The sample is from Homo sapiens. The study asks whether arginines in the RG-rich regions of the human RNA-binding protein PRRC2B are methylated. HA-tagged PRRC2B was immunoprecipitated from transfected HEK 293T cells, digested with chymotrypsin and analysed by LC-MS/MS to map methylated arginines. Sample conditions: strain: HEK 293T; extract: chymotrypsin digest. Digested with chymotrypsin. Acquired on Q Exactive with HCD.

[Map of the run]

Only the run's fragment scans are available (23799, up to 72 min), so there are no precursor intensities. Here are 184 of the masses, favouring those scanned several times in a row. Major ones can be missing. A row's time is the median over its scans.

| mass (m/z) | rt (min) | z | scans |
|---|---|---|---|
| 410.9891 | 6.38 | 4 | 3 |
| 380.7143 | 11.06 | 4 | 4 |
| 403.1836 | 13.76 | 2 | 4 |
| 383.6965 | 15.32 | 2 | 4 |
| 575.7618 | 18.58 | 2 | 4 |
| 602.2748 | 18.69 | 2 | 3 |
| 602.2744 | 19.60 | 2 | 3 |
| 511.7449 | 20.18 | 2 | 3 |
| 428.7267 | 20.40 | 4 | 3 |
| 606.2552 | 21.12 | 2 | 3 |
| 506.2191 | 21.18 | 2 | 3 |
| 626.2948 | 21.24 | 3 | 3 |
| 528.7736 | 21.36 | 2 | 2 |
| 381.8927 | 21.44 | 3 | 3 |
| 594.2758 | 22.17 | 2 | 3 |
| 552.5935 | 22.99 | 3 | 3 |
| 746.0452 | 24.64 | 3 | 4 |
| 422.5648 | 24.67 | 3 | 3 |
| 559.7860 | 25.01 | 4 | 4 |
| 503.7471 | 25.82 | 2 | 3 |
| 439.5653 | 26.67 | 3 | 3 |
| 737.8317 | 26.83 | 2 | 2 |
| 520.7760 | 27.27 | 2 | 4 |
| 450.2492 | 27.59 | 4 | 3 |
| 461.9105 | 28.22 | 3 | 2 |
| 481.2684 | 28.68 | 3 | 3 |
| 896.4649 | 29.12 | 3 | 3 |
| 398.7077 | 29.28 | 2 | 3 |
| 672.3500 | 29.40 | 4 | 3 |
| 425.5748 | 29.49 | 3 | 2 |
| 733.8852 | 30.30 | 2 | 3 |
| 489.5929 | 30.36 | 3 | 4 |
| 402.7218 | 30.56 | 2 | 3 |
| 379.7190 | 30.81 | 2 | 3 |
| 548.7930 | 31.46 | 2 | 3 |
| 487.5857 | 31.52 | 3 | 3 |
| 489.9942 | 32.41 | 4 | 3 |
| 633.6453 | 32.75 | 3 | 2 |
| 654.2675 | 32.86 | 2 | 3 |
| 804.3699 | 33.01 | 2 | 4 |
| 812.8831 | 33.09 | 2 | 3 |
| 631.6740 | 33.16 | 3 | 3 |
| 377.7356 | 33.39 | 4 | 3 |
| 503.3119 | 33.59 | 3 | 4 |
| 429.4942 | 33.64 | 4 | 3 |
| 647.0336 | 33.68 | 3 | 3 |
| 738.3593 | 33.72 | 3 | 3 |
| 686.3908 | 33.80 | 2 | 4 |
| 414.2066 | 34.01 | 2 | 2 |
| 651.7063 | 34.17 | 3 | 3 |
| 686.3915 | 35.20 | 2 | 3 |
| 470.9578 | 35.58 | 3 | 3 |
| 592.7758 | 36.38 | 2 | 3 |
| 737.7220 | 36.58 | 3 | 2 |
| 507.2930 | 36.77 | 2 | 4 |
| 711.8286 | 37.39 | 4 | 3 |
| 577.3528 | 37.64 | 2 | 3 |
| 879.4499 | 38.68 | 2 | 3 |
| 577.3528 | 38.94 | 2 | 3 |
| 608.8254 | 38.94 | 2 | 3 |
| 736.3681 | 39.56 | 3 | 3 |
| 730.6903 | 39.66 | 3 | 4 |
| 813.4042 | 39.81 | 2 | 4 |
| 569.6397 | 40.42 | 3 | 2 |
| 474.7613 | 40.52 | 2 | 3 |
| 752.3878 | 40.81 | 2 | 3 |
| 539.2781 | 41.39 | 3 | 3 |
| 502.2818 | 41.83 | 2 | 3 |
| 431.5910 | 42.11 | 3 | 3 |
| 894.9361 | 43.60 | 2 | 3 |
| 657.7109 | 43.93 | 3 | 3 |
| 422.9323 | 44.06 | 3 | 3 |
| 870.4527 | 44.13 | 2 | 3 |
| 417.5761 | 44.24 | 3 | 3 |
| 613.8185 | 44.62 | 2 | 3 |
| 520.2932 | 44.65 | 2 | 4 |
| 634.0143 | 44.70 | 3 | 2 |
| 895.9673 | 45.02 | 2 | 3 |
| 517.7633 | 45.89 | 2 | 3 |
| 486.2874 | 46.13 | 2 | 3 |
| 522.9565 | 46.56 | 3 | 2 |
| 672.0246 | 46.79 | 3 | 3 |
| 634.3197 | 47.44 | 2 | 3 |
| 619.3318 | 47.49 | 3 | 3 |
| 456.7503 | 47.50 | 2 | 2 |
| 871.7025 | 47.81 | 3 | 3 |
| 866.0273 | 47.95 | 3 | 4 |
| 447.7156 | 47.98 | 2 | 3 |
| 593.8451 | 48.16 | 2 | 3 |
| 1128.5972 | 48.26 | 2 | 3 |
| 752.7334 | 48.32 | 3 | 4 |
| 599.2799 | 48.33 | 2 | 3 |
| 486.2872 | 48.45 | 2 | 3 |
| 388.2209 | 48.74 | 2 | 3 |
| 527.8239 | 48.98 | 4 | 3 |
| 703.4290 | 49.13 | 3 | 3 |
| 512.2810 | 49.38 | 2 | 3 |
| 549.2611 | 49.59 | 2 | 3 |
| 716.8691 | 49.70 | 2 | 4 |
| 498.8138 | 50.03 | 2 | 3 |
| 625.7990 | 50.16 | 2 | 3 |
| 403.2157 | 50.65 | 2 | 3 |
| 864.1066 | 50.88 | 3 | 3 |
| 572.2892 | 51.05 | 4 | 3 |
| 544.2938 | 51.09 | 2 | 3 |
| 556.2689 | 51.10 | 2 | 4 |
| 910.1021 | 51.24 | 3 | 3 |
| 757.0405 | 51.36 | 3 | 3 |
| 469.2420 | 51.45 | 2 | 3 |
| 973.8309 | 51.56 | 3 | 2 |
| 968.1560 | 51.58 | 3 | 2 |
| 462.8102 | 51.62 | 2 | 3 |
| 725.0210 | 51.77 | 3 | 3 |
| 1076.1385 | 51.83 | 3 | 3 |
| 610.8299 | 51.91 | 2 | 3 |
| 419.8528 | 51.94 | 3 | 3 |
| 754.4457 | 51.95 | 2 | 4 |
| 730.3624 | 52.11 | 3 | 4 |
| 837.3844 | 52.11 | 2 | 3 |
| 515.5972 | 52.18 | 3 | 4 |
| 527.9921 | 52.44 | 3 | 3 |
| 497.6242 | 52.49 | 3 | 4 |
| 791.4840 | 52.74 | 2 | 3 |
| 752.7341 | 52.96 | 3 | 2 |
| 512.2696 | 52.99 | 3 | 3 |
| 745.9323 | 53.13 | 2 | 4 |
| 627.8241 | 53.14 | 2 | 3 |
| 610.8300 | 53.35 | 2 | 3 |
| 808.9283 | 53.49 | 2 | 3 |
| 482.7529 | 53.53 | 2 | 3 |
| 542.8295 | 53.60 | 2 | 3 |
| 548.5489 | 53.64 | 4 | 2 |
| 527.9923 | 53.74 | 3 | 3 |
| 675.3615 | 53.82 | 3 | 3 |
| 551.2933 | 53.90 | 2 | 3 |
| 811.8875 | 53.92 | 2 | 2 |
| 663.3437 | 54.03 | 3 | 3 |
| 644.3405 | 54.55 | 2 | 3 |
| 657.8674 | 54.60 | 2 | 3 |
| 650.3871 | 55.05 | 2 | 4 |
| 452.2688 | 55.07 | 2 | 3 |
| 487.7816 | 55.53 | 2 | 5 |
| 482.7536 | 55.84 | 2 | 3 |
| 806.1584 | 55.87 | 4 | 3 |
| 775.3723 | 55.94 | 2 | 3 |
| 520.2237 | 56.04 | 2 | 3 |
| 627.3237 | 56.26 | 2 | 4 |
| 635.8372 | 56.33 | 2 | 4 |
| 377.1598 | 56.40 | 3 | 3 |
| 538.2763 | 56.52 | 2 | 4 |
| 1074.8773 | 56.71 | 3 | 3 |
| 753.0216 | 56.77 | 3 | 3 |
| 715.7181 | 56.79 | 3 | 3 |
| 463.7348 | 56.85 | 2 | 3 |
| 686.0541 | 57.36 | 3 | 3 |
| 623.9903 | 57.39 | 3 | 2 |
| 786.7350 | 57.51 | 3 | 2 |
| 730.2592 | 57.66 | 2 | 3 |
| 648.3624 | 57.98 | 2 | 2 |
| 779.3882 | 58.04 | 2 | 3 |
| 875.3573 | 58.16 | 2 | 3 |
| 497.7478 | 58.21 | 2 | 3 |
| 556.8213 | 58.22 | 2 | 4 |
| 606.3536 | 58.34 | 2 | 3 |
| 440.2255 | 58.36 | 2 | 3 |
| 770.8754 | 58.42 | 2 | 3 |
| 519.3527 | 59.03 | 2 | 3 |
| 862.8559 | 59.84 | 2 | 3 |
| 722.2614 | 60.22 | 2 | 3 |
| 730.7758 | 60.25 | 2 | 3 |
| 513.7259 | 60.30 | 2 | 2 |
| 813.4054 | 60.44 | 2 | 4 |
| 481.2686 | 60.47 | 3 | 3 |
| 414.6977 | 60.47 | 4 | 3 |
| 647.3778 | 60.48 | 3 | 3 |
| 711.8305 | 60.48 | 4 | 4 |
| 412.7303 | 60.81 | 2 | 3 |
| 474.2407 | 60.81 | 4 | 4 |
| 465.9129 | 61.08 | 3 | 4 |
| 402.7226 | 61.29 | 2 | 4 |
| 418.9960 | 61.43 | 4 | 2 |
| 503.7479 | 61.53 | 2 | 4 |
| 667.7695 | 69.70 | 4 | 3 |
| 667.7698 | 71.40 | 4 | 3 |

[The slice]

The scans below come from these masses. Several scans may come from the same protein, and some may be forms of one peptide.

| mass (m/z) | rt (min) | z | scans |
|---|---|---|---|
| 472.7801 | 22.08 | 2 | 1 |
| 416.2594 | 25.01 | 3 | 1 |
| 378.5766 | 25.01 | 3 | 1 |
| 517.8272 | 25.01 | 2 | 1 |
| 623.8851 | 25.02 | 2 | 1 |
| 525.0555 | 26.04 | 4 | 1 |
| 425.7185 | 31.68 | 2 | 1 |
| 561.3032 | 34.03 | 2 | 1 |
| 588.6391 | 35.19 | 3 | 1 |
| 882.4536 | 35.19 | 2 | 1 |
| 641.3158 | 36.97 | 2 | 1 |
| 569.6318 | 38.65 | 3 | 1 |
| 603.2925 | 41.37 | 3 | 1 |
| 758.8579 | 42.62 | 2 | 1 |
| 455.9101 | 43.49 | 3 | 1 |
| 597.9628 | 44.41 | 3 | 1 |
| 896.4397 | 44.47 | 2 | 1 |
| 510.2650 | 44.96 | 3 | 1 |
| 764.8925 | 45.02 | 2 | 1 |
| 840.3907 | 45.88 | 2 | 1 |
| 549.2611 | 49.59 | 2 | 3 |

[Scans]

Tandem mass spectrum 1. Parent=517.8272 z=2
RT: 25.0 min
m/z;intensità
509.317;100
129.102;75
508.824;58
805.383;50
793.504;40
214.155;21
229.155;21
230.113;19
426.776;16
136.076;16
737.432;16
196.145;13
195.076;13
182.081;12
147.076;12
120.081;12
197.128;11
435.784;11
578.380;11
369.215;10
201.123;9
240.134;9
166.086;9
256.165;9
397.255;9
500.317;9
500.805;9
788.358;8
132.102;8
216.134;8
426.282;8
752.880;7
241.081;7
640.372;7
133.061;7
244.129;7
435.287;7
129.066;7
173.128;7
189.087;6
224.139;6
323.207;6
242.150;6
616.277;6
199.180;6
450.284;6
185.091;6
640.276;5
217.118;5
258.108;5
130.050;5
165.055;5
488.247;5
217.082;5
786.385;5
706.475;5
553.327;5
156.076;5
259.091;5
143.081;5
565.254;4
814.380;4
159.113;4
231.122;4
Peptide call: QISKKRKF, high, 99%
Protein: Small ribosomal subunit protein uS3 (RPS3, P23396)
Ions assigned:
mz,ion
120.081,immonium F
166.086,y1+
214.155,a2+
224.139,b2-H2O+
242.150,b2+
397.255,y6++
426.282,b7-H2O++
426.776,b7-NH3++
435.287,b7++
450.284,y3+
508.824,parent-H2O++
509.317,parent-NH3++
578.380,y4+
706.475,y5+
793.504,y6+

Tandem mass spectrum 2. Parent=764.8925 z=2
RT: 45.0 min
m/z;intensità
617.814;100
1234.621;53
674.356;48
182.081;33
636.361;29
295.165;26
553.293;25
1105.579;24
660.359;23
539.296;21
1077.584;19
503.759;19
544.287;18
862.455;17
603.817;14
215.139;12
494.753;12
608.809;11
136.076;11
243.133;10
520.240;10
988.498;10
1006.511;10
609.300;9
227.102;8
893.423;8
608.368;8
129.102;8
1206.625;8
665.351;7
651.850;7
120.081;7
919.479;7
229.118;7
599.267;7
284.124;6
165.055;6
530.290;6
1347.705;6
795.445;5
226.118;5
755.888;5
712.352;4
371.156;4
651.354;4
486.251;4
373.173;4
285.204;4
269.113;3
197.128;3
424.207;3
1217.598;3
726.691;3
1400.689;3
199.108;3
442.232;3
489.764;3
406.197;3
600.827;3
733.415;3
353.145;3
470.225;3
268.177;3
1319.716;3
Peptide call: KRFGFPEGSVELY, high, 99%
Protein: Small ribosomal subunit protein uS3 (RPS3, P23396)
Ions assigned:
mz,ion
120.081,immonium F
136.076,immonium Y
182.081,y1+
199.108,internal PE-CO
215.139,internal EL-CO
227.102,internal PE
229.118,internal VE
243.133,internal EL
268.177,b2-NH3+
284.124,internal PEG
285.204,b2+
295.165,y2+
371.156,internal PEGS
373.173,internal EGSV
406.197,y3-H2O+
424.207,y3+
470.225,internal PEGSV
494.753,b9-H2O++
503.759,b9++
544.287,b10-H2O++
553.293,b10++
599.267,internal PEGSVE
608.368,a5+
608.809,b11-H2O++
609.300,b11-NH3++
617.814,b11++
636.361,b5+
665.351,b12-H2O++
674.356,b12++
733.415,b6+
755.888,parent-H2O++
862.455,b7+
893.423,y8+
919.479,b8+
988.498,b9-H2O+
1006.511,b9+
1077.584,a10+
1105.579,b10+
1206.625,a11+
1217.598,b11-NH3+
1234.621,b11+
1319.716,a12+
1347.705,b12+
1400.689,y12+

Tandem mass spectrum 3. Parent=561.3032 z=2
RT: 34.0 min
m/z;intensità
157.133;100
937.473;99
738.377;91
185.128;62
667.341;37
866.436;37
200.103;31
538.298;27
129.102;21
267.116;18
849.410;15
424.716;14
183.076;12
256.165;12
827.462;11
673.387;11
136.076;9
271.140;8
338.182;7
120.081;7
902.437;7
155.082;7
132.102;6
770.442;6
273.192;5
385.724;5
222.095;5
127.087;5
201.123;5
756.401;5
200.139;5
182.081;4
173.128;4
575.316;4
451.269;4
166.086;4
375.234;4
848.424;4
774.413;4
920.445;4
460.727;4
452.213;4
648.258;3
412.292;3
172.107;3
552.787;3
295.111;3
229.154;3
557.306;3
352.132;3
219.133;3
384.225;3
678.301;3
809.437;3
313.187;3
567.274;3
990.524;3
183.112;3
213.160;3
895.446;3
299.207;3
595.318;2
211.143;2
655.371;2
Peptide call: AIAQAESLRY, high, 99%
Protein: Small ribosomal subunit protein uS3 (RPS3, P23396)
Ions assigned:
mz,ion
136.076,immonium Y
157.133,a2+
172.107,internal AQ-CO
173.128,internal SL-CO
182.081,y1+
183.112,internal SL-H2O
185.128,b2+
200.103,internal AQ
201.123,internal SL
256.165,b3+
271.140,internal AQA
313.187,internal IAQ
338.182,y2+
384.225,b4+
424.716,y7-H2O++
451.269,y3+
460.727,y8-NH3++
538.298,y4+
552.787,parent-NH3++
567.274,b6-NH3+
667.341,y5+
738.377,y6+
848.424,y7-H2O+
849.410,y7-NH3+
866.436,y7+
920.445,y8-NH3+
937.473,y8+

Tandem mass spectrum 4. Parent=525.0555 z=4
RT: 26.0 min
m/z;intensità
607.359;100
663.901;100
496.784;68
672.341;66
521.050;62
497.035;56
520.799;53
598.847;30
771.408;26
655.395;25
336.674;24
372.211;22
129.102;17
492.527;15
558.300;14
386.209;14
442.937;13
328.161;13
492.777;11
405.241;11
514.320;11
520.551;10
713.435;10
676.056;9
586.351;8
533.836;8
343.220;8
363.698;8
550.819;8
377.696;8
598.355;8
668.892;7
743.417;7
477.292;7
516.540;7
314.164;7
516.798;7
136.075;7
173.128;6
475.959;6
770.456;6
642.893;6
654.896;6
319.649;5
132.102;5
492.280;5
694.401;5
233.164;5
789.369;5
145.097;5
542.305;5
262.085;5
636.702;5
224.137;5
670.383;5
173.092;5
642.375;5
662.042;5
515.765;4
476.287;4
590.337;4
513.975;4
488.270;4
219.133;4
Peptide call: ATRTQNVLGEKGRRIREL, high, 99%
Protein: Small ribosomal subunit protein uS3 (RPS3, P23396)
Ions assigned:
mz,ion
132.102,y1+
145.097,a2+
173.092,b2+
328.161,b6-NH3++
336.674,b6++
343.220,y8+++
377.696,b7-NH3++
386.209,b7++
405.241,y10+++
442.937,y11+++
475.959,y12+++
513.975,y13+++
520.551,parent-H2O++++
520.799,parent-NH3++++
521.050,parent-NH3++++ isotope
558.300,b5+
590.337,y15+++
598.355,y10-H2O++
598.847,y10-NH3++
607.359,y10++
642.375,y16+++
654.896,y11-H2O++
663.901,y11++
672.341,b6+
676.056,y17+++
713.435,y12++
743.417,a7+
770.456,y13++
771.408,b7+

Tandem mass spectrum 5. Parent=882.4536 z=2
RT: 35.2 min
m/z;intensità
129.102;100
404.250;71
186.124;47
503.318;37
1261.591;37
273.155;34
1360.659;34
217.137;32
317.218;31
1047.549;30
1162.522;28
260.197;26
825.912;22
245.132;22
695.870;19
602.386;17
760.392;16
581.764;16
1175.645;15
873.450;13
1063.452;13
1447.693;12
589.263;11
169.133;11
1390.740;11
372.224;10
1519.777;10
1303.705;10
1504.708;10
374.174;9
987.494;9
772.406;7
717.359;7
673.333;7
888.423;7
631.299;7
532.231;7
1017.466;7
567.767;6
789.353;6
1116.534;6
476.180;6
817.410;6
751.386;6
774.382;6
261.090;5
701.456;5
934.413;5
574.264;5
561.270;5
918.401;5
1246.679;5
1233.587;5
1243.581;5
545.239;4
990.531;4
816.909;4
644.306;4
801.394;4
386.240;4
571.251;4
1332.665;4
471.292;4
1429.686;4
Peptide call: IMESGAKGC(+57.02)EVVVSGKL, high, 99%
Protein: Small ribosomal subunit protein uS3 (RPS3, P23396)
Ions assigned:
mz,ion
186.124,internal KG
217.137,a2+
245.132,b2+
260.197,y2+
261.090,internal ME
273.155,internal SGK
317.218,y3+
372.224,internal VSGK
374.174,b3+
386.240,y4-H2O+
404.250,y4+
503.318,y5+
532.231,b10++
561.270,a6+
571.251,b6-H2O+
581.764,b11++
589.263,b6+
602.386,y6+
631.299,b12++
695.870,y14++
701.456,y7+
717.359,b7+
751.386,y15-H2O++
760.392,y15++
774.382,b8+
816.909,b16++
817.410,b16++ isotope
825.912,y16++
873.450,parent-H2O++
934.413,b9+
990.531,y9+
1047.549,y10+
1063.452,b10+
1162.522,b11+
1175.645,y11+
1233.587,a12+
1243.581,b12-H2O+
1246.679,y12+
1261.591,b12+
1303.705,y13+
1332.665,a13+
1360.659,b13+
1390.740,y14+
1429.686,b14-H2O+
1447.693,b14+
1504.708,b15+
1519.777,y15+

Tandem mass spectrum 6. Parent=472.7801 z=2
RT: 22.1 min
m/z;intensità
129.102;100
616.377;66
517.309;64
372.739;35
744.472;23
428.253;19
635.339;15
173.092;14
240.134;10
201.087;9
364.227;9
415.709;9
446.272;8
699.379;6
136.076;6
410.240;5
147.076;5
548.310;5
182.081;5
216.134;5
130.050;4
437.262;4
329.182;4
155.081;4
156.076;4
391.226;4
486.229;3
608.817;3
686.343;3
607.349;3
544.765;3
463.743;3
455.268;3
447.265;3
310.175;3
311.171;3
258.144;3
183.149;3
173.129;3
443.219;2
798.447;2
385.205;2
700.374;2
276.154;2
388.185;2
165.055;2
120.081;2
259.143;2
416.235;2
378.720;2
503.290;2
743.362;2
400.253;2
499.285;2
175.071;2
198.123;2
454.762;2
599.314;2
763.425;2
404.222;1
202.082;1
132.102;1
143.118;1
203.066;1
Peptide call: AEKVATRGL, high, 99%
Protein: Small ribosomal subunit protein uS3 (RPS3, P23396)
Ions assigned:
mz,ion
132.102,y1+
173.092,a2+
201.087,b2+
240.134,internal EK-H2O
258.144,internal EK
311.171,b3-H2O+
329.182,b3+
364.227,y7-NH3++
372.739,y7++
378.720,b7++
400.253,a4+
410.240,b4-H2O+
428.253,b4+
437.262,y8++
446.272,y4+
499.285,b5+
517.309,y5+
616.377,y6+
744.472,y7+

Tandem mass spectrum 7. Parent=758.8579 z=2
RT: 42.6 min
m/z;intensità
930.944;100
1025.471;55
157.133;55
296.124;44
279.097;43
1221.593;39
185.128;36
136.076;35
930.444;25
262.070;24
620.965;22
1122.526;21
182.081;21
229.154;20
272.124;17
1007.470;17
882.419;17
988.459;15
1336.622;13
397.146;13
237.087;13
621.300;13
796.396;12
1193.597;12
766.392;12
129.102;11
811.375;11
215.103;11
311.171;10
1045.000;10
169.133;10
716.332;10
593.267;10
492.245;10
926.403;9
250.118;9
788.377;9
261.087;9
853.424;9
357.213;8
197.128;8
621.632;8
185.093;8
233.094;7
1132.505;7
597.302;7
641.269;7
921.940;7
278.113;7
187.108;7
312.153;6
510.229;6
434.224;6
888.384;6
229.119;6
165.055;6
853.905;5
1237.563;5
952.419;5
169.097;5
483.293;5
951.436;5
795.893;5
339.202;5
Peptide call: VDGLMIHSGDPVNY, high, 99%
Protein: Small ribosomal subunit protein uS3 (RPS3, P23396)
Ions assigned:
mz,ion
136.076,immonium Y
182.081,y1+
187.108,a2+
215.103,b2+
272.124,b3+
278.113,y2-H2O+
279.097,y2-NH3+
296.124,y2+
311.171,internal PVN
312.153,internal DPV
397.146,internal HSGD
492.245,y4+
766.392,b7+
853.424,b8+
888.384,y8+
1007.470,b10-H2O+
1025.471,b10+
1122.526,b11+
1132.505,y10+
1193.597,a12+
1221.593,b12+

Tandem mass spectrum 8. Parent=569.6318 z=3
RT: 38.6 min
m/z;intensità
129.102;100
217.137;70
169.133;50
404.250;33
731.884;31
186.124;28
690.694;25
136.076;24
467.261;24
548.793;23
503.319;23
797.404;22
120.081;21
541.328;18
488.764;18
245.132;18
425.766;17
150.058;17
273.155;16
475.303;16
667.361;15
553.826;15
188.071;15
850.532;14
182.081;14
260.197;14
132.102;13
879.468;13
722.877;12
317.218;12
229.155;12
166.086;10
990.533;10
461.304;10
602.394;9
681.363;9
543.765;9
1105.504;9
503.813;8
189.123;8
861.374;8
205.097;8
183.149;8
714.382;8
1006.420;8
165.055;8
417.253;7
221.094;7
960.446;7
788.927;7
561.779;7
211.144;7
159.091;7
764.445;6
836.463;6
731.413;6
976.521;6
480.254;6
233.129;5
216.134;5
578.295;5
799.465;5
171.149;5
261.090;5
Compared with scan 5, the neutral mass is about 57.02 Da lighter. The peaks in common include that scan's b2+, y2+, y3+, y4+, y5+ and y6+. Shifted by that mass, divided by the ion's charge: that scan's b11+ to 1105.504, y10+ to 990.533, y14++ to 667.361, y15++ to 731.884, y16++ to 797.404.
Peptide call: IMESGAKGCEVVVSGKL, high, 99%
Protein: Small ribosomal subunit protein uS3 (RPS3, P23396)
Ions assigned:
mz,ion
132.102,y1+
217.137,a2+
245.132,b2+
260.197,y2+
273.155,internal SGK
317.218,y3+
404.250,y4+
467.261,y9++
503.319,y5+
602.394,y6+
667.361,y14++
722.877,y15-H2O++
731.884,y15++
797.404,y16++
990.533,y10+
1105.504,b11+

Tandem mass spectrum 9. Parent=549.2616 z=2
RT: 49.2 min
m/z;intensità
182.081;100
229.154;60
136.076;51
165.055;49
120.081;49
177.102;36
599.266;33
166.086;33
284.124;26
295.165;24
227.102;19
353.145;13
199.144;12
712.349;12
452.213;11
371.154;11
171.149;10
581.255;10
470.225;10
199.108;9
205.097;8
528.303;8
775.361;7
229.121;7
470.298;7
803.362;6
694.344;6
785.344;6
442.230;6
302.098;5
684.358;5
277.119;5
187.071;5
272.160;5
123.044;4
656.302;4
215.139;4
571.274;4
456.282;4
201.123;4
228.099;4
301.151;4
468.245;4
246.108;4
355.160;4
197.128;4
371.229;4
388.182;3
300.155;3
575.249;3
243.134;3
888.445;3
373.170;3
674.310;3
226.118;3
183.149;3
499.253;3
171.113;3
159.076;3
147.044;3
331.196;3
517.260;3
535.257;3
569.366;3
Against scan 2, the neutral mass is about 431.26 Da lighter. Shared peaks include scan 2's y1+ and y2+. Moved by the same mass: scan 2's b5+ to 205.097 (b2+ here), b9+ to 575.249 (b6+ here), b10+ to 674.310 (b7+ here), b11+ to 803.362 (b8+ here).
Peptide call: GFPEGSVELY, fairly high, 90%
Protein: Small ribosomal subunit protein uS3 (RPS3, P23396)
Ions assigned:
mz,ion
120.081,immonium F
136.076,immonium Y
177.102,a2+
182.081,y1+
205.097,b2+
284.124,internal PEG
295.165,y2+
371.154,internal PEGS
373.170,internal EGSV
470.225,internal PEGSV
575.249,b6+
599.266,internal PEGSVE
656.302,b7-H2O+
674.310,b7+
775.361,a8+
785.344,b8-H2O+
803.362,b8+

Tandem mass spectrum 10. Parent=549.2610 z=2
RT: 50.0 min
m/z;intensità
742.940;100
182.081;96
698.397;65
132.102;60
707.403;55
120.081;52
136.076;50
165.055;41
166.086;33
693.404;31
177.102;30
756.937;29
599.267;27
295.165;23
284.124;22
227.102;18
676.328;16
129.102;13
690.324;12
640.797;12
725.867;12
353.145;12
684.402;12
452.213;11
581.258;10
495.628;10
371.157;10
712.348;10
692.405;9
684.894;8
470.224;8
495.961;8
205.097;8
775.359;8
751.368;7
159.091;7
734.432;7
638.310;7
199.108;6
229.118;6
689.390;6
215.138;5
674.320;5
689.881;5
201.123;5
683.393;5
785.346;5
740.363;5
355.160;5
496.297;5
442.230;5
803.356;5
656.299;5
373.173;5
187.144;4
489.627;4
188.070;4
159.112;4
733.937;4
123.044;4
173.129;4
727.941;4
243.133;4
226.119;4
Same precursor as scan 9. Recurring here: scan 9's b2+, b7+, b8+, y1+ and y2+.
Peptide call: GFPEGSVELY, medium, 80%
Protein: Small ribosomal subunit protein uS3 (RPS3, P23396), if the peptide is right
Ions assigned:
mz,ion
120.081,immonium F
136.076,immonium Y
177.102,a2+
182.081,y1+
205.097,b2+
284.124,internal PEG
295.165,y2+
371.157,internal PEGS
373.173,internal EGSV
470.224,internal PEGSV
599.267,internal PEGSVE
656.299,b7-H2O+
674.320,b7+
775.359,a8+
785.346,b8-H2O+
803.356,b8+

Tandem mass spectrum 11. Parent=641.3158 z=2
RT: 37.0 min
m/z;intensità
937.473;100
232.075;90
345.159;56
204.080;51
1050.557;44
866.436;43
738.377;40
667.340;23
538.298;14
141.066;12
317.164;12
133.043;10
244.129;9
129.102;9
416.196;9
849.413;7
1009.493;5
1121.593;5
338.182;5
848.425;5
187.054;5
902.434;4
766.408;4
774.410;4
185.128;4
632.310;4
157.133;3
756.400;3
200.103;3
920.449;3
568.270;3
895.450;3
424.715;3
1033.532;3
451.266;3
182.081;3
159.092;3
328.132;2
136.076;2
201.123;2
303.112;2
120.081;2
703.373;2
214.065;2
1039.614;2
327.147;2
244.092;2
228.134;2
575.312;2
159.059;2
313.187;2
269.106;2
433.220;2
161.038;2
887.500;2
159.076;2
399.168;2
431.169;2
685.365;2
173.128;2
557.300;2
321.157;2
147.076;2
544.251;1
Against scan 3, the neutral mass is about 160.03 Da heavier. Shared peaks include scan 3's y1+, y2+, y3+, y4+, y5+, y6+, y7+ and y8+. Shifted by that mass: that scan's b2+ to 345.159 (b3+ here), b3+ to 416.196 (b4+ here), b4+ to 544.251 (b5+ here).
Peptide call: C(+57.02)AIAQAESLRY, high, 99%
Protein: Small ribosomal subunit protein uS3 (RPS3, P23396)
Ions assigned:
mz,ion
133.043,a1+
136.076,immonium Y
157.133,internal AI-CO
173.128,internal SL-CO
182.081,y1+
185.128,internal AI
200.103,internal AQ
201.123,internal SL
204.080,a2+
214.065,b2-H2O+
232.075,b2+
313.187,internal IAQ
317.164,a3+
321.157,y2-NH3+
327.147,b3-H2O+
338.182,y2+
345.159,b3+
416.196,b4+
424.715,y7-H2O++
451.266,y3+
538.298,y4+
544.251,b5+
632.310,parent-H2O++
667.340,y5+
738.377,y6+
848.425,y7-H2O+
849.413,y7-NH3+
866.436,y7+
920.449,y8-NH3+
937.473,y8+
1033.532,y9-NH3+
1050.557,y9+
1121.593,y10+

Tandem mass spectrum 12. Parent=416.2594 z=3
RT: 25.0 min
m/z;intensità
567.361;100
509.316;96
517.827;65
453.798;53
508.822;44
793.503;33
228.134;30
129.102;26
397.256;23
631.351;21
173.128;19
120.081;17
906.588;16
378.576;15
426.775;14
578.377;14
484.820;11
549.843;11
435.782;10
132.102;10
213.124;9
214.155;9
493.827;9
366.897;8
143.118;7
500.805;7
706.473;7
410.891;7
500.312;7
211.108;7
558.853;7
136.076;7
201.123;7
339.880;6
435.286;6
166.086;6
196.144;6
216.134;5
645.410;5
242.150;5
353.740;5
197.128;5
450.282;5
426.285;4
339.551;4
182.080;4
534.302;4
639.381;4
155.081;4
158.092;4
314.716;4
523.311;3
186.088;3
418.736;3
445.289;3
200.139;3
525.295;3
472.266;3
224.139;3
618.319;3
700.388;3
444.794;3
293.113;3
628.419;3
Compared with scan 1, the neutral mass is about 212.12 Da heavier. Recurring here: that scan's y1+, y3+, y4+, y5+, y6+ and y6++.
Peptide call: (+42.01)-AVQISKKRKF, high, 99%
Protein: Small ribosomal subunit protein uS3 (RPS3, P23396)
Ions assigned:
mz,ion
120.081,immonium F
166.086,y1+
173.128,internal IS-CO
200.139,internal VQ-CO
201.123,internal IS
213.124,b2+
214.155,internal QI-CO
216.134,internal SK
228.134,internal VQ
242.150,internal QI
353.740,y5++
378.576,y9+++
397.256,y6++
444.794,y7-H2O++
445.289,y7-NH3++
450.282,y3+
453.798,y7++
508.822,y8-H2O++
509.316,y8-NH3++
517.827,y8++
558.853,y9-NH3++
567.361,y9++
578.377,y4+
706.473,y5+
793.503,y6+
906.588,y7+

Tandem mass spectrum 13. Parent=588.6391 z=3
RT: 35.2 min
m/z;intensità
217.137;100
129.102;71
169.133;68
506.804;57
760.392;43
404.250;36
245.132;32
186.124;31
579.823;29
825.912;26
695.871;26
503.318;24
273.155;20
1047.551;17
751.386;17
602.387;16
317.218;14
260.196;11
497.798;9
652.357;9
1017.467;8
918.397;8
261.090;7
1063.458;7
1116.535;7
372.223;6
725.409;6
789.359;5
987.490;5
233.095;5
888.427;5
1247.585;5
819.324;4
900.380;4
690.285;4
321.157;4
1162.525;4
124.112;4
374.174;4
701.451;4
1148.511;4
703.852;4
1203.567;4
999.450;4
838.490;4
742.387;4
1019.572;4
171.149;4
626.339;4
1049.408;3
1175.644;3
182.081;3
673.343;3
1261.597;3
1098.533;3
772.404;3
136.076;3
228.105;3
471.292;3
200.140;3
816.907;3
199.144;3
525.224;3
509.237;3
The same neutral mass as scan 5, in a different charge state and at about the same time. Recurring here: that scan's y5+, y6+, y7+, y10+, y11+, y14++, y15++ and y16++.
Peptide call: IMESGAKGC(+57.02)EVVVSGKL, high, 99%
Protein: Small ribosomal subunit protein uS3 (RPS3, P23396)
Ions assigned:
mz,ion
171.149,internal VV-CO
186.124,internal KG
199.144,internal VV
200.140,internal AK
217.137,a2+
233.095,internal ME-CO
245.132,b2+
260.196,y2+
261.090,internal ME
273.155,internal SGK
317.218,y3+
372.223,internal VSGK
374.174,b3+
404.250,y4+
503.318,y5+
602.387,y6+
652.357,y13++
695.871,y14++
701.451,y7+
751.386,y15-H2O++
760.392,y15++
816.907,b16++
825.912,y16++
1047.551,y10+
1063.458,b10+
1162.525,b11+
1175.644,y11+
1261.597,b12+

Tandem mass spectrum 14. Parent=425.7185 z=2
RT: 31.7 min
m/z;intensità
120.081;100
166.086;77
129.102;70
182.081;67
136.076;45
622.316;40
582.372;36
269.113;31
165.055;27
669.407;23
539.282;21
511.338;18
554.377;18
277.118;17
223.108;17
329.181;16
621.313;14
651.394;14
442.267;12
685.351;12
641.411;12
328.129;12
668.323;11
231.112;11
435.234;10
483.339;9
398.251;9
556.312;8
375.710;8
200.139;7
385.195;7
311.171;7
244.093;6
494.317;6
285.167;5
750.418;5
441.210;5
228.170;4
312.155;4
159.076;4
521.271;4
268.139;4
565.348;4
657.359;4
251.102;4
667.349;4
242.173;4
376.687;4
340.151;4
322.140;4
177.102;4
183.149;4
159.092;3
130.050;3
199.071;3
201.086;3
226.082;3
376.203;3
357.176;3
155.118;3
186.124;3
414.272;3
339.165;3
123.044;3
Peptide call: KAELNEF, high, 98%
Protein: Small ribosomal subunit protein uS3 (RPS3, P23396)
Ions assigned:
mz,ion
120.081,immonium F
166.086,y1+
200.139,b2+
277.118,y2-H2O+
311.171,b3-H2O+
312.155,b3-NH3+
329.181,b3+
339.165,internal ELN-H2O
357.176,internal ELN
414.272,a4+
442.267,b4+
539.282,b5-NH3+
556.312,b5+
657.359,a6+
668.323,b6-NH3+
685.351,b6+

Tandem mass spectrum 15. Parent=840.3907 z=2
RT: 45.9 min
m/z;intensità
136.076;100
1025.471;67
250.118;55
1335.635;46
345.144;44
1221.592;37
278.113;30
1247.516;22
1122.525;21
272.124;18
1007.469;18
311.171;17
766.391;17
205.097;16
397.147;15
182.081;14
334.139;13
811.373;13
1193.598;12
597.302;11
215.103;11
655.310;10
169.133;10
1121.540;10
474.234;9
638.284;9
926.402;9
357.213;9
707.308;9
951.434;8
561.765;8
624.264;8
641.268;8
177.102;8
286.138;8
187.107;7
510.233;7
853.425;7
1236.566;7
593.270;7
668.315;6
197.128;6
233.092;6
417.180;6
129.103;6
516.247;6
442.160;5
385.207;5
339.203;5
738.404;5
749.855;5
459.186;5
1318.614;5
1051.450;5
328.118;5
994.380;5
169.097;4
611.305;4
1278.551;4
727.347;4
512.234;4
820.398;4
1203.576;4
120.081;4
Against scan 7, this peptide measures about 163.07 Da heavier. Recurring here: scan 7's b2+, b3+, b7+, b8+, b10+, b11+, b12+ and y1+. Shifted by that mass: scan 7's y2+ to 459.186 (y3+ here), y4+ to 655.310 (y5+ here), y8+ to 1051.450 (y9+ here).
Peptide call: VDGLMIHSGDPVNYY, high, 99%
Protein: Small ribosomal subunit protein uS3 (RPS3, P23396)
Ions assigned:
mz,ion
136.076,immonium Y
169.133,internal PV-CO
182.081,y1+
187.107,a2+
197.128,internal PV
215.103,b2+
250.118,internal NY-CO
272.124,b3+
278.113,internal NY
286.138,internal DGL
311.171,internal PVN
345.144,y2+
357.213,a4+
385.207,b4+
397.147,internal HSGD
417.180,internal DGLM
442.160,y3-NH3+
459.186,y3+
474.234,internal PVNY
516.247,b5+
561.765,b11++
611.305,b12++
638.284,y5-NH3+
655.310,y5+
668.315,b13++
749.855,b14++
766.391,b7+
853.425,b8+
1007.469,b10-H2O+
1025.471,b10+
1051.450,y9+
1122.525,b11+
1193.598,a12+
1203.576,b12-H2O+
1221.592,b12+
1278.551,y11-NH3+
1318.614,b13-NH3+
1335.635,b13+

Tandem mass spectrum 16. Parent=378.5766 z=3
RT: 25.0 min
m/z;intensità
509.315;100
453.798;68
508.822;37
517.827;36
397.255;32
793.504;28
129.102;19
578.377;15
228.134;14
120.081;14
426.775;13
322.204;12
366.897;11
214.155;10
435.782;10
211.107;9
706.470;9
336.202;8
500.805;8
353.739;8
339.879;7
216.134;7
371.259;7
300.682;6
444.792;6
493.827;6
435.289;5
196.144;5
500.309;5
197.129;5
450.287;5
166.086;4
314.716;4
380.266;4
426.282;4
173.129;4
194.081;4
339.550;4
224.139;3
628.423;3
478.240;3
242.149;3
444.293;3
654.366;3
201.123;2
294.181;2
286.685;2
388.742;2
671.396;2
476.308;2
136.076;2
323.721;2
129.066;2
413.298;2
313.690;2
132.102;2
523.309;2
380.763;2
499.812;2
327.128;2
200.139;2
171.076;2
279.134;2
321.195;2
Compared with scan 1, the neutral mass is about 99.07 Da heavier. Shared peaks include scan 1's y1+, y4+, y5+, y6+ and y6++.
Peptide call: VQISKKRKF, high, 99%
Protein: Small ribosomal subunit protein uS3 (RPS3, P23396)
Ions assigned:
mz,ion
120.081,immonium F
166.086,y1+
173.129,internal IS-CO
200.139,a2+
201.123,internal IS
211.107,b2-NH3+
214.155,internal QI-CO
216.134,internal SK
228.134,b2+
242.149,internal QI
294.181,y2+
353.739,y5++
388.742,y6-NH3++
397.255,y6++
413.298,internal KKR
444.792,y7-H2O++
453.798,y7++
476.308,b8-NH3++
508.822,y8-H2O++
509.315,y8-NH3++
517.827,y8++
578.377,y4+
706.470,y5+
793.504,y6+

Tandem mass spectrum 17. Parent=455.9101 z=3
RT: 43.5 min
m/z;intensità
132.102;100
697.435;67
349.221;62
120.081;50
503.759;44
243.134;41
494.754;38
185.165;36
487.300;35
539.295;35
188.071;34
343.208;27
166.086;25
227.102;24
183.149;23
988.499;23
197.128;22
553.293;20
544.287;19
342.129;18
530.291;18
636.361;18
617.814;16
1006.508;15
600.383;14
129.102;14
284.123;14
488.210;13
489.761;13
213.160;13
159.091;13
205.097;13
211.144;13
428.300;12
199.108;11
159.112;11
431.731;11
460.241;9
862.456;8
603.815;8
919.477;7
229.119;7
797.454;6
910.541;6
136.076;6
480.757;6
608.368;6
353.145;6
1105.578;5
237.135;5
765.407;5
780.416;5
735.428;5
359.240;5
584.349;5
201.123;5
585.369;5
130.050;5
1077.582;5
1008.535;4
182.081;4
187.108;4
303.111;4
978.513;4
Against scan 2, this peptide measures about 163.06 Da lighter. Shared peaks include scan 2's b5+, b7+, b8+, b9+, b9++, b10+, b10++ and b11++. Moved by the same mass: that scan's y2+ to 132.102 (y1+ here).
Peptide call: KRFGFPEGSVEL, high, 99%
Protein: Small ribosomal subunit protein uS3 (RPS3, P23396)
Ions assigned:
mz,ion
120.081,immonium F
132.102,y1+
243.134,y2-H2O+
284.123,internal PEG
431.731,b7++
460.241,b8++
494.754,b9-H2O++
503.759,b9++
544.287,b10-H2O++
553.293,b10++
608.368,a5+
617.814,b11++
636.361,b5+
862.456,b7+
919.477,b8+
978.513,a9+
988.499,b9-H2O+
1006.508,b9+
1077.582,a10+
1105.578,b10+

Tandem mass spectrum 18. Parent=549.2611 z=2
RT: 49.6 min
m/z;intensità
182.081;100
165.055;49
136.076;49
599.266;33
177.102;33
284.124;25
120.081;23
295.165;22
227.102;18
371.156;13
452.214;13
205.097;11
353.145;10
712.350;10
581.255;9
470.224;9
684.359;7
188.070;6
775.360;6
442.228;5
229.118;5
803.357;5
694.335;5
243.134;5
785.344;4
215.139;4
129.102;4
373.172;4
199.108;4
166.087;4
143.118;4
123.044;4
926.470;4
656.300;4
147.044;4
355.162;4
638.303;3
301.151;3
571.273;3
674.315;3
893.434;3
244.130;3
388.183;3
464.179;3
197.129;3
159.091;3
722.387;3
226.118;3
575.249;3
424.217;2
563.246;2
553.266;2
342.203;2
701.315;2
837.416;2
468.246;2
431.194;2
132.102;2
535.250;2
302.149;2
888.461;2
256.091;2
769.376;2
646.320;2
The same precursor as scan 9 and at about the same time. The peaks in common include scan 9's b2+, b6+, b7+, b8+, y1+ and y2+.
Peptide call: GFPEGSVELY, high, 99%
Protein: Small ribosomal subunit protein uS3 (RPS3, P23396)
Ions assigned:
mz,ion
120.081,immonium F
136.076,immonium Y
177.102,a2+
182.081,y1+
199.108,internal PE-CO
205.097,b2+
215.139,internal EL-CO
226.118,internal GSV-H2O
227.102,internal PE
229.118,internal VE
243.134,internal EL
244.130,internal GSV
284.124,internal PEG
295.165,y2+
302.149,b3+
342.203,internal VEL
371.156,internal PEGS
373.172,internal EGSV
431.194,b4+
470.224,internal PEGSV
575.249,b6+
599.266,internal PEGSVE
646.320,a7+
656.300,b7-H2O+
674.315,b7+
775.360,a8+
785.344,b8-H2O+
803.357,b8+

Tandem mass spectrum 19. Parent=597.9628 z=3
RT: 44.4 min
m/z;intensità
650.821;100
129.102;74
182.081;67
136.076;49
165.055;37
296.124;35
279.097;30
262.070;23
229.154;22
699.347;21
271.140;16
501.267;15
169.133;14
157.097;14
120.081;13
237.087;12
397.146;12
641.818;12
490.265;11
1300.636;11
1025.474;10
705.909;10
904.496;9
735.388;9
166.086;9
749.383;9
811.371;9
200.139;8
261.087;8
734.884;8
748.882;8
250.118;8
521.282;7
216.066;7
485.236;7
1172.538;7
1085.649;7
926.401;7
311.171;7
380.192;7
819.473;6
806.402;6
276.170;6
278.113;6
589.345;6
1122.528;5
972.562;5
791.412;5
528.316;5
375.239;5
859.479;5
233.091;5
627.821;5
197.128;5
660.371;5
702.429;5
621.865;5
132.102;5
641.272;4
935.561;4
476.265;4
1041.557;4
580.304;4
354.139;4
Relative to scan 7, the neutral mass is about 275.17 Da heavier. The peaks in common include that scan's y1+ and y2+. Moved by the same mass: that scan's b2+ to 490.265 (b4+ here), b7+ to 1041.557 (b9+ here), b10+ to 1300.636 (b12+ here).
Peptide call: KFVDGLMIHSGDPVNY, high, 99%
Protein: Small ribosomal subunit protein uS3 (RPS3, P23396)
Ions assigned:
mz,ion
120.081,immonium F
136.076,immonium Y
169.133,internal PV-CO
182.081,y1+
197.128,internal PV
276.170,b2+
278.113,y2-H2O+
279.097,y2-NH3+
296.124,y2+
311.171,internal PVN
375.239,b3+
397.146,internal HSGD
490.265,b4+
521.282,b9++
641.818,b12-H2O++
650.821,b12++
660.371,b6+
699.347,b13++
748.882,b14++
749.383,b14++ isotope
791.412,b7+
904.496,b8+
1041.557,b9+
1300.636,b12+

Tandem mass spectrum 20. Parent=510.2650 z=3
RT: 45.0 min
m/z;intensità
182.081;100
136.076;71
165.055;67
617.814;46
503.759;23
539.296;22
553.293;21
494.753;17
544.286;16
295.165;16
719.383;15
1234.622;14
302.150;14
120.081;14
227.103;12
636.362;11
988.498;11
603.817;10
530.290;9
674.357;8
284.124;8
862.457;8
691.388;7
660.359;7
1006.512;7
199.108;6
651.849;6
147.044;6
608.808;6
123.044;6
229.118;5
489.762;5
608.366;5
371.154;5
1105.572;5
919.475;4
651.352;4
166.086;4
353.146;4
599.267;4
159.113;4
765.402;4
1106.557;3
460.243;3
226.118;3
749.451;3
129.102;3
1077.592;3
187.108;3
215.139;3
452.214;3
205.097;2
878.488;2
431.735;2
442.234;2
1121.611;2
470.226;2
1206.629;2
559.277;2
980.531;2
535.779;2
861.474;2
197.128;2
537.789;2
Same neutral mass as scan 2, at another charge and at about the same time. Shared peaks include scan 2's b9++, b10+, b10++, b11+, b11++, b12++, y1+ and y2+.
Peptide call: KRFGFPEGSVELY, high, 99%
Protein: Small ribosomal subunit protein uS3 (RPS3, P23396)
Ions assigned:
mz,ion
120.081,immonium F
136.076,immonium Y
159.113,internal SV-CO
182.081,y1+
187.108,internal SV
199.108,internal PE-CO
205.097,internal FG
227.103,internal PE
229.118,internal VE
284.124,internal PEG
295.165,y2+
302.150,internal GFP
371.154,internal PEGS
431.735,b7++
460.243,b8++
470.226,internal PEGSV
494.753,b9-H2O++
503.759,b9++
544.286,b10-H2O++
553.293,b10++
599.267,internal PEGSVE
608.366,a5+
608.808,b11-H2O++
617.814,b11++
636.362,b5+
674.357,b12++
862.457,b7+
919.475,b8+
988.498,b9-H2O+
1006.512,b9+
1105.572,b10+
1206.629,a11+
1234.622,b11+

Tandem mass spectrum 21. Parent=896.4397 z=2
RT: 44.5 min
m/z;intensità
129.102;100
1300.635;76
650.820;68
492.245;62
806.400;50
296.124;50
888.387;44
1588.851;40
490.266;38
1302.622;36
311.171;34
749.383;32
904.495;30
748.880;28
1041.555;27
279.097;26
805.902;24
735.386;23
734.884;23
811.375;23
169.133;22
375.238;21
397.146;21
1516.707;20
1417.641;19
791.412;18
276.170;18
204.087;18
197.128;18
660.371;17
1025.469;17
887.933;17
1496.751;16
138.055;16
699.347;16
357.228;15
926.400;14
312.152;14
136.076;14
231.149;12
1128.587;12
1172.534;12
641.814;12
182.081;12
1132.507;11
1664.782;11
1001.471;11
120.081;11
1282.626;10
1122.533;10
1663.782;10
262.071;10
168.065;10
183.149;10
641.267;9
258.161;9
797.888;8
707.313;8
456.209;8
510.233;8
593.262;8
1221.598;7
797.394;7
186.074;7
Same neutral mass as scan 19, at another charge and at about the same time. Shared peaks include scan 19's b8+, b9+, b12+, b12++, b13++, b14++, y1+ and y2+.
Peptide call: KFVDGLMIHSGDPVNY, high, 99%
Protein: Small ribosomal subunit protein uS3 (RPS3, P23396)
Ions assigned:
mz,ion
120.081,immonium F
136.076,immonium Y
169.133,internal PV-CO
182.081,y1+
197.128,internal PV
258.161,b2-H2O+
276.170,b2+
279.097,y2-NH3+
296.124,y2+
311.171,internal PVN
357.228,b3-H2O+
375.238,b3+
397.146,internal HSGD
490.266,b4+
492.245,y4+
641.814,b12-H2O++
650.820,b12++
660.371,b6+
699.347,b13++
748.880,b14++
749.383,b14++ isotope
791.412,b7+
797.394,b15-NH3++
805.902,b15++
887.933,parent-NH3++
888.387,y8+
904.495,b8+
1001.471,y9+
1041.555,b9+
1128.587,b10+
1132.507,y10+
1282.626,b12-H2O+
1300.635,b12+
1302.622,y12+
1417.641,y13+
1496.751,b14+
1516.707,y14+
1663.782,y15+
1664.782,y15+ isotope

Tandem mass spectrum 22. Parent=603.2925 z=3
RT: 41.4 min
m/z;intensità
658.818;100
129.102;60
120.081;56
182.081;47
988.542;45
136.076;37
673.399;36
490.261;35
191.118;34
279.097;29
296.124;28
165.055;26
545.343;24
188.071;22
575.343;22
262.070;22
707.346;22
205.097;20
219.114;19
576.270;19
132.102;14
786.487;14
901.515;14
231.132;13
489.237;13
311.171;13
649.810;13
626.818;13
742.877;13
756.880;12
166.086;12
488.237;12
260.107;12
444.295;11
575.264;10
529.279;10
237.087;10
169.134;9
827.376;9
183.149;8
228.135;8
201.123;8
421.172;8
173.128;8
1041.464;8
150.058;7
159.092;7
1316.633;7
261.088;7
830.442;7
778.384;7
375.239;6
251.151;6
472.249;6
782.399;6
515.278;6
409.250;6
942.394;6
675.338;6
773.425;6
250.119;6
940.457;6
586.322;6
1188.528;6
Against scan 19, this peptide measures about 15.99 Da heavier. Recurring here: scan 19's b3+, b4+, y1+ and y2+. Shifted by that mass, divided by the ion's charge: scan 19's b9++ to 529.279, b12+ to 1316.633, b12++ to 658.818, b13++ to 707.346, b14++ to 756.880.
Peptide call: KFVDGLM(+15.99)IHSGDPVNY, fairly high, 90%
Protein: Small ribosomal subunit protein uS3 (RPS3, P23396)
Ions assigned:
mz,ion
120.081,immonium F
136.076,immonium Y
182.081,y1+
279.097,y2-NH3+
296.124,y2+
311.171,internal PVN
375.239,b3+
490.261,b4+
529.279,b9++
649.810,b12-H2O++
658.818,b12++
707.346,b13++
756.880,b14++
1316.633,b12+

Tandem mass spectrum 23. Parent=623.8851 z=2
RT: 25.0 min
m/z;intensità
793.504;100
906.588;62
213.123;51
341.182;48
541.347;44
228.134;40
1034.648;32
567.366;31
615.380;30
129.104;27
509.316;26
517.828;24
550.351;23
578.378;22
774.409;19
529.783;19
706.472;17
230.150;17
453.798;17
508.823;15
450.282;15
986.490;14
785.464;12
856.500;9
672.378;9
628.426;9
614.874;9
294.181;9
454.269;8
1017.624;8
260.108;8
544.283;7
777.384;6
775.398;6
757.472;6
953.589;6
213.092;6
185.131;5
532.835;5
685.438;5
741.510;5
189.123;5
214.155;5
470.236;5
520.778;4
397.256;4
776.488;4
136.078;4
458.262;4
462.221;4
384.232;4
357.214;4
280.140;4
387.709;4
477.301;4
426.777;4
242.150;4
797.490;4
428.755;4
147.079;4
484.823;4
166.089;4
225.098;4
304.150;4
Same neutral mass as scan 12, at another charge and at about the same time. The peaks in common include scan 12's y4+, y5+, y6+, y6++, y7+, y7++, y8++ and y9++.
Peptide call: (+42.01)-AVQISKKRKF, high, 99%
Protein: Small ribosomal subunit protein uS3 (RPS3, P23396)
Ions assigned:
mz,ion
166.089,y1+
185.131,a2+
213.123,b2+
214.155,internal QI-CO
228.134,internal VQ
242.150,internal QI
294.181,y2+
341.182,b3+
397.256,y6++
450.282,y3+
453.798,y7++
454.269,b4+
477.301,b8++
508.823,y8-H2O++
509.316,y8-NH3++
517.828,y8++
532.835,b9-NH3++
541.347,b9++
567.366,y9++
578.378,y4+
706.472,y5+
793.504,y6+
797.490,b7+
906.588,y7+
953.589,b8+
1017.624,y8-NH3+
1034.648,y8+

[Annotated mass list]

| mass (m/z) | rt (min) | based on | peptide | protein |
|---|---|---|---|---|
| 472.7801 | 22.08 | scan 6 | AEKVATRGL | RPS3 |
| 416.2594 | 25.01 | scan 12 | (+42.01)-AVQISKKRKF | RPS3 |
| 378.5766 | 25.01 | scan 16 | VQISKKRKF | RPS3 |
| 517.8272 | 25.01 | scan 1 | QISKKRKF | RPS3 |
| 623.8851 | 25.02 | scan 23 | (+42.01)-AVQISKKRKF | RPS3 |
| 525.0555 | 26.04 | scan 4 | ATRTQNVLGEKGRRIREL | RPS3 |
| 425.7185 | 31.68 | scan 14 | KAELNEF | RPS3 |
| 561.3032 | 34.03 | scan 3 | AIAQAESLRY | RPS3 |
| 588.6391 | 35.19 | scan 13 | IMESGAKGC(+57.02)EVVVSGKL | RPS3 |
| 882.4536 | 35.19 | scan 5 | IMESGAKGC(+57.02)EVVVSGKL | RPS3 |
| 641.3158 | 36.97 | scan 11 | C(+57.02)AIAQAESLRY | RPS3 |
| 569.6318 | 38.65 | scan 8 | IMESGAKGCEVVVSGKL | RPS3 |
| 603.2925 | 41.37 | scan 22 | KFVDGLM(+15.99)IHSGDPVNY | RPS3 |
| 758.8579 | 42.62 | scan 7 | VDGLMIHSGDPVNY | RPS3 |
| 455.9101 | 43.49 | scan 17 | KRFGFPEGSVEL | RPS3 |
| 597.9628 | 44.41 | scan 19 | KFVDGLMIHSGDPVNY | RPS3 |
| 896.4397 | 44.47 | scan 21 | KFVDGLMIHSGDPVNY | RPS3 |
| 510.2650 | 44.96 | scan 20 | KRFGFPEGSVELY | RPS3 |
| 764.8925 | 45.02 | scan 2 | KRFGFPEGSVELY | RPS3 |
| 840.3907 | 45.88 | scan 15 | VDGLMIHSGDPVNYY | RPS3 |
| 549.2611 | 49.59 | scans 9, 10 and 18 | GFPEGSVELY | RPS3 |

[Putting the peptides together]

- Scans 1, 2, 3, 4, 5, 6, 7, 8, 9, 11, 12, 13, 14, 15, 16, 17, 18, 19, 20, 21, 22 and 23: 15 peptides of Small ribosomal subunit protein uS3 (RPS3, P23396). These scans cover residues 2-11, 18-24, 52-69, 75-107, 126-142 and 151-167 of its 243 residues. Scan 10 may belong here too.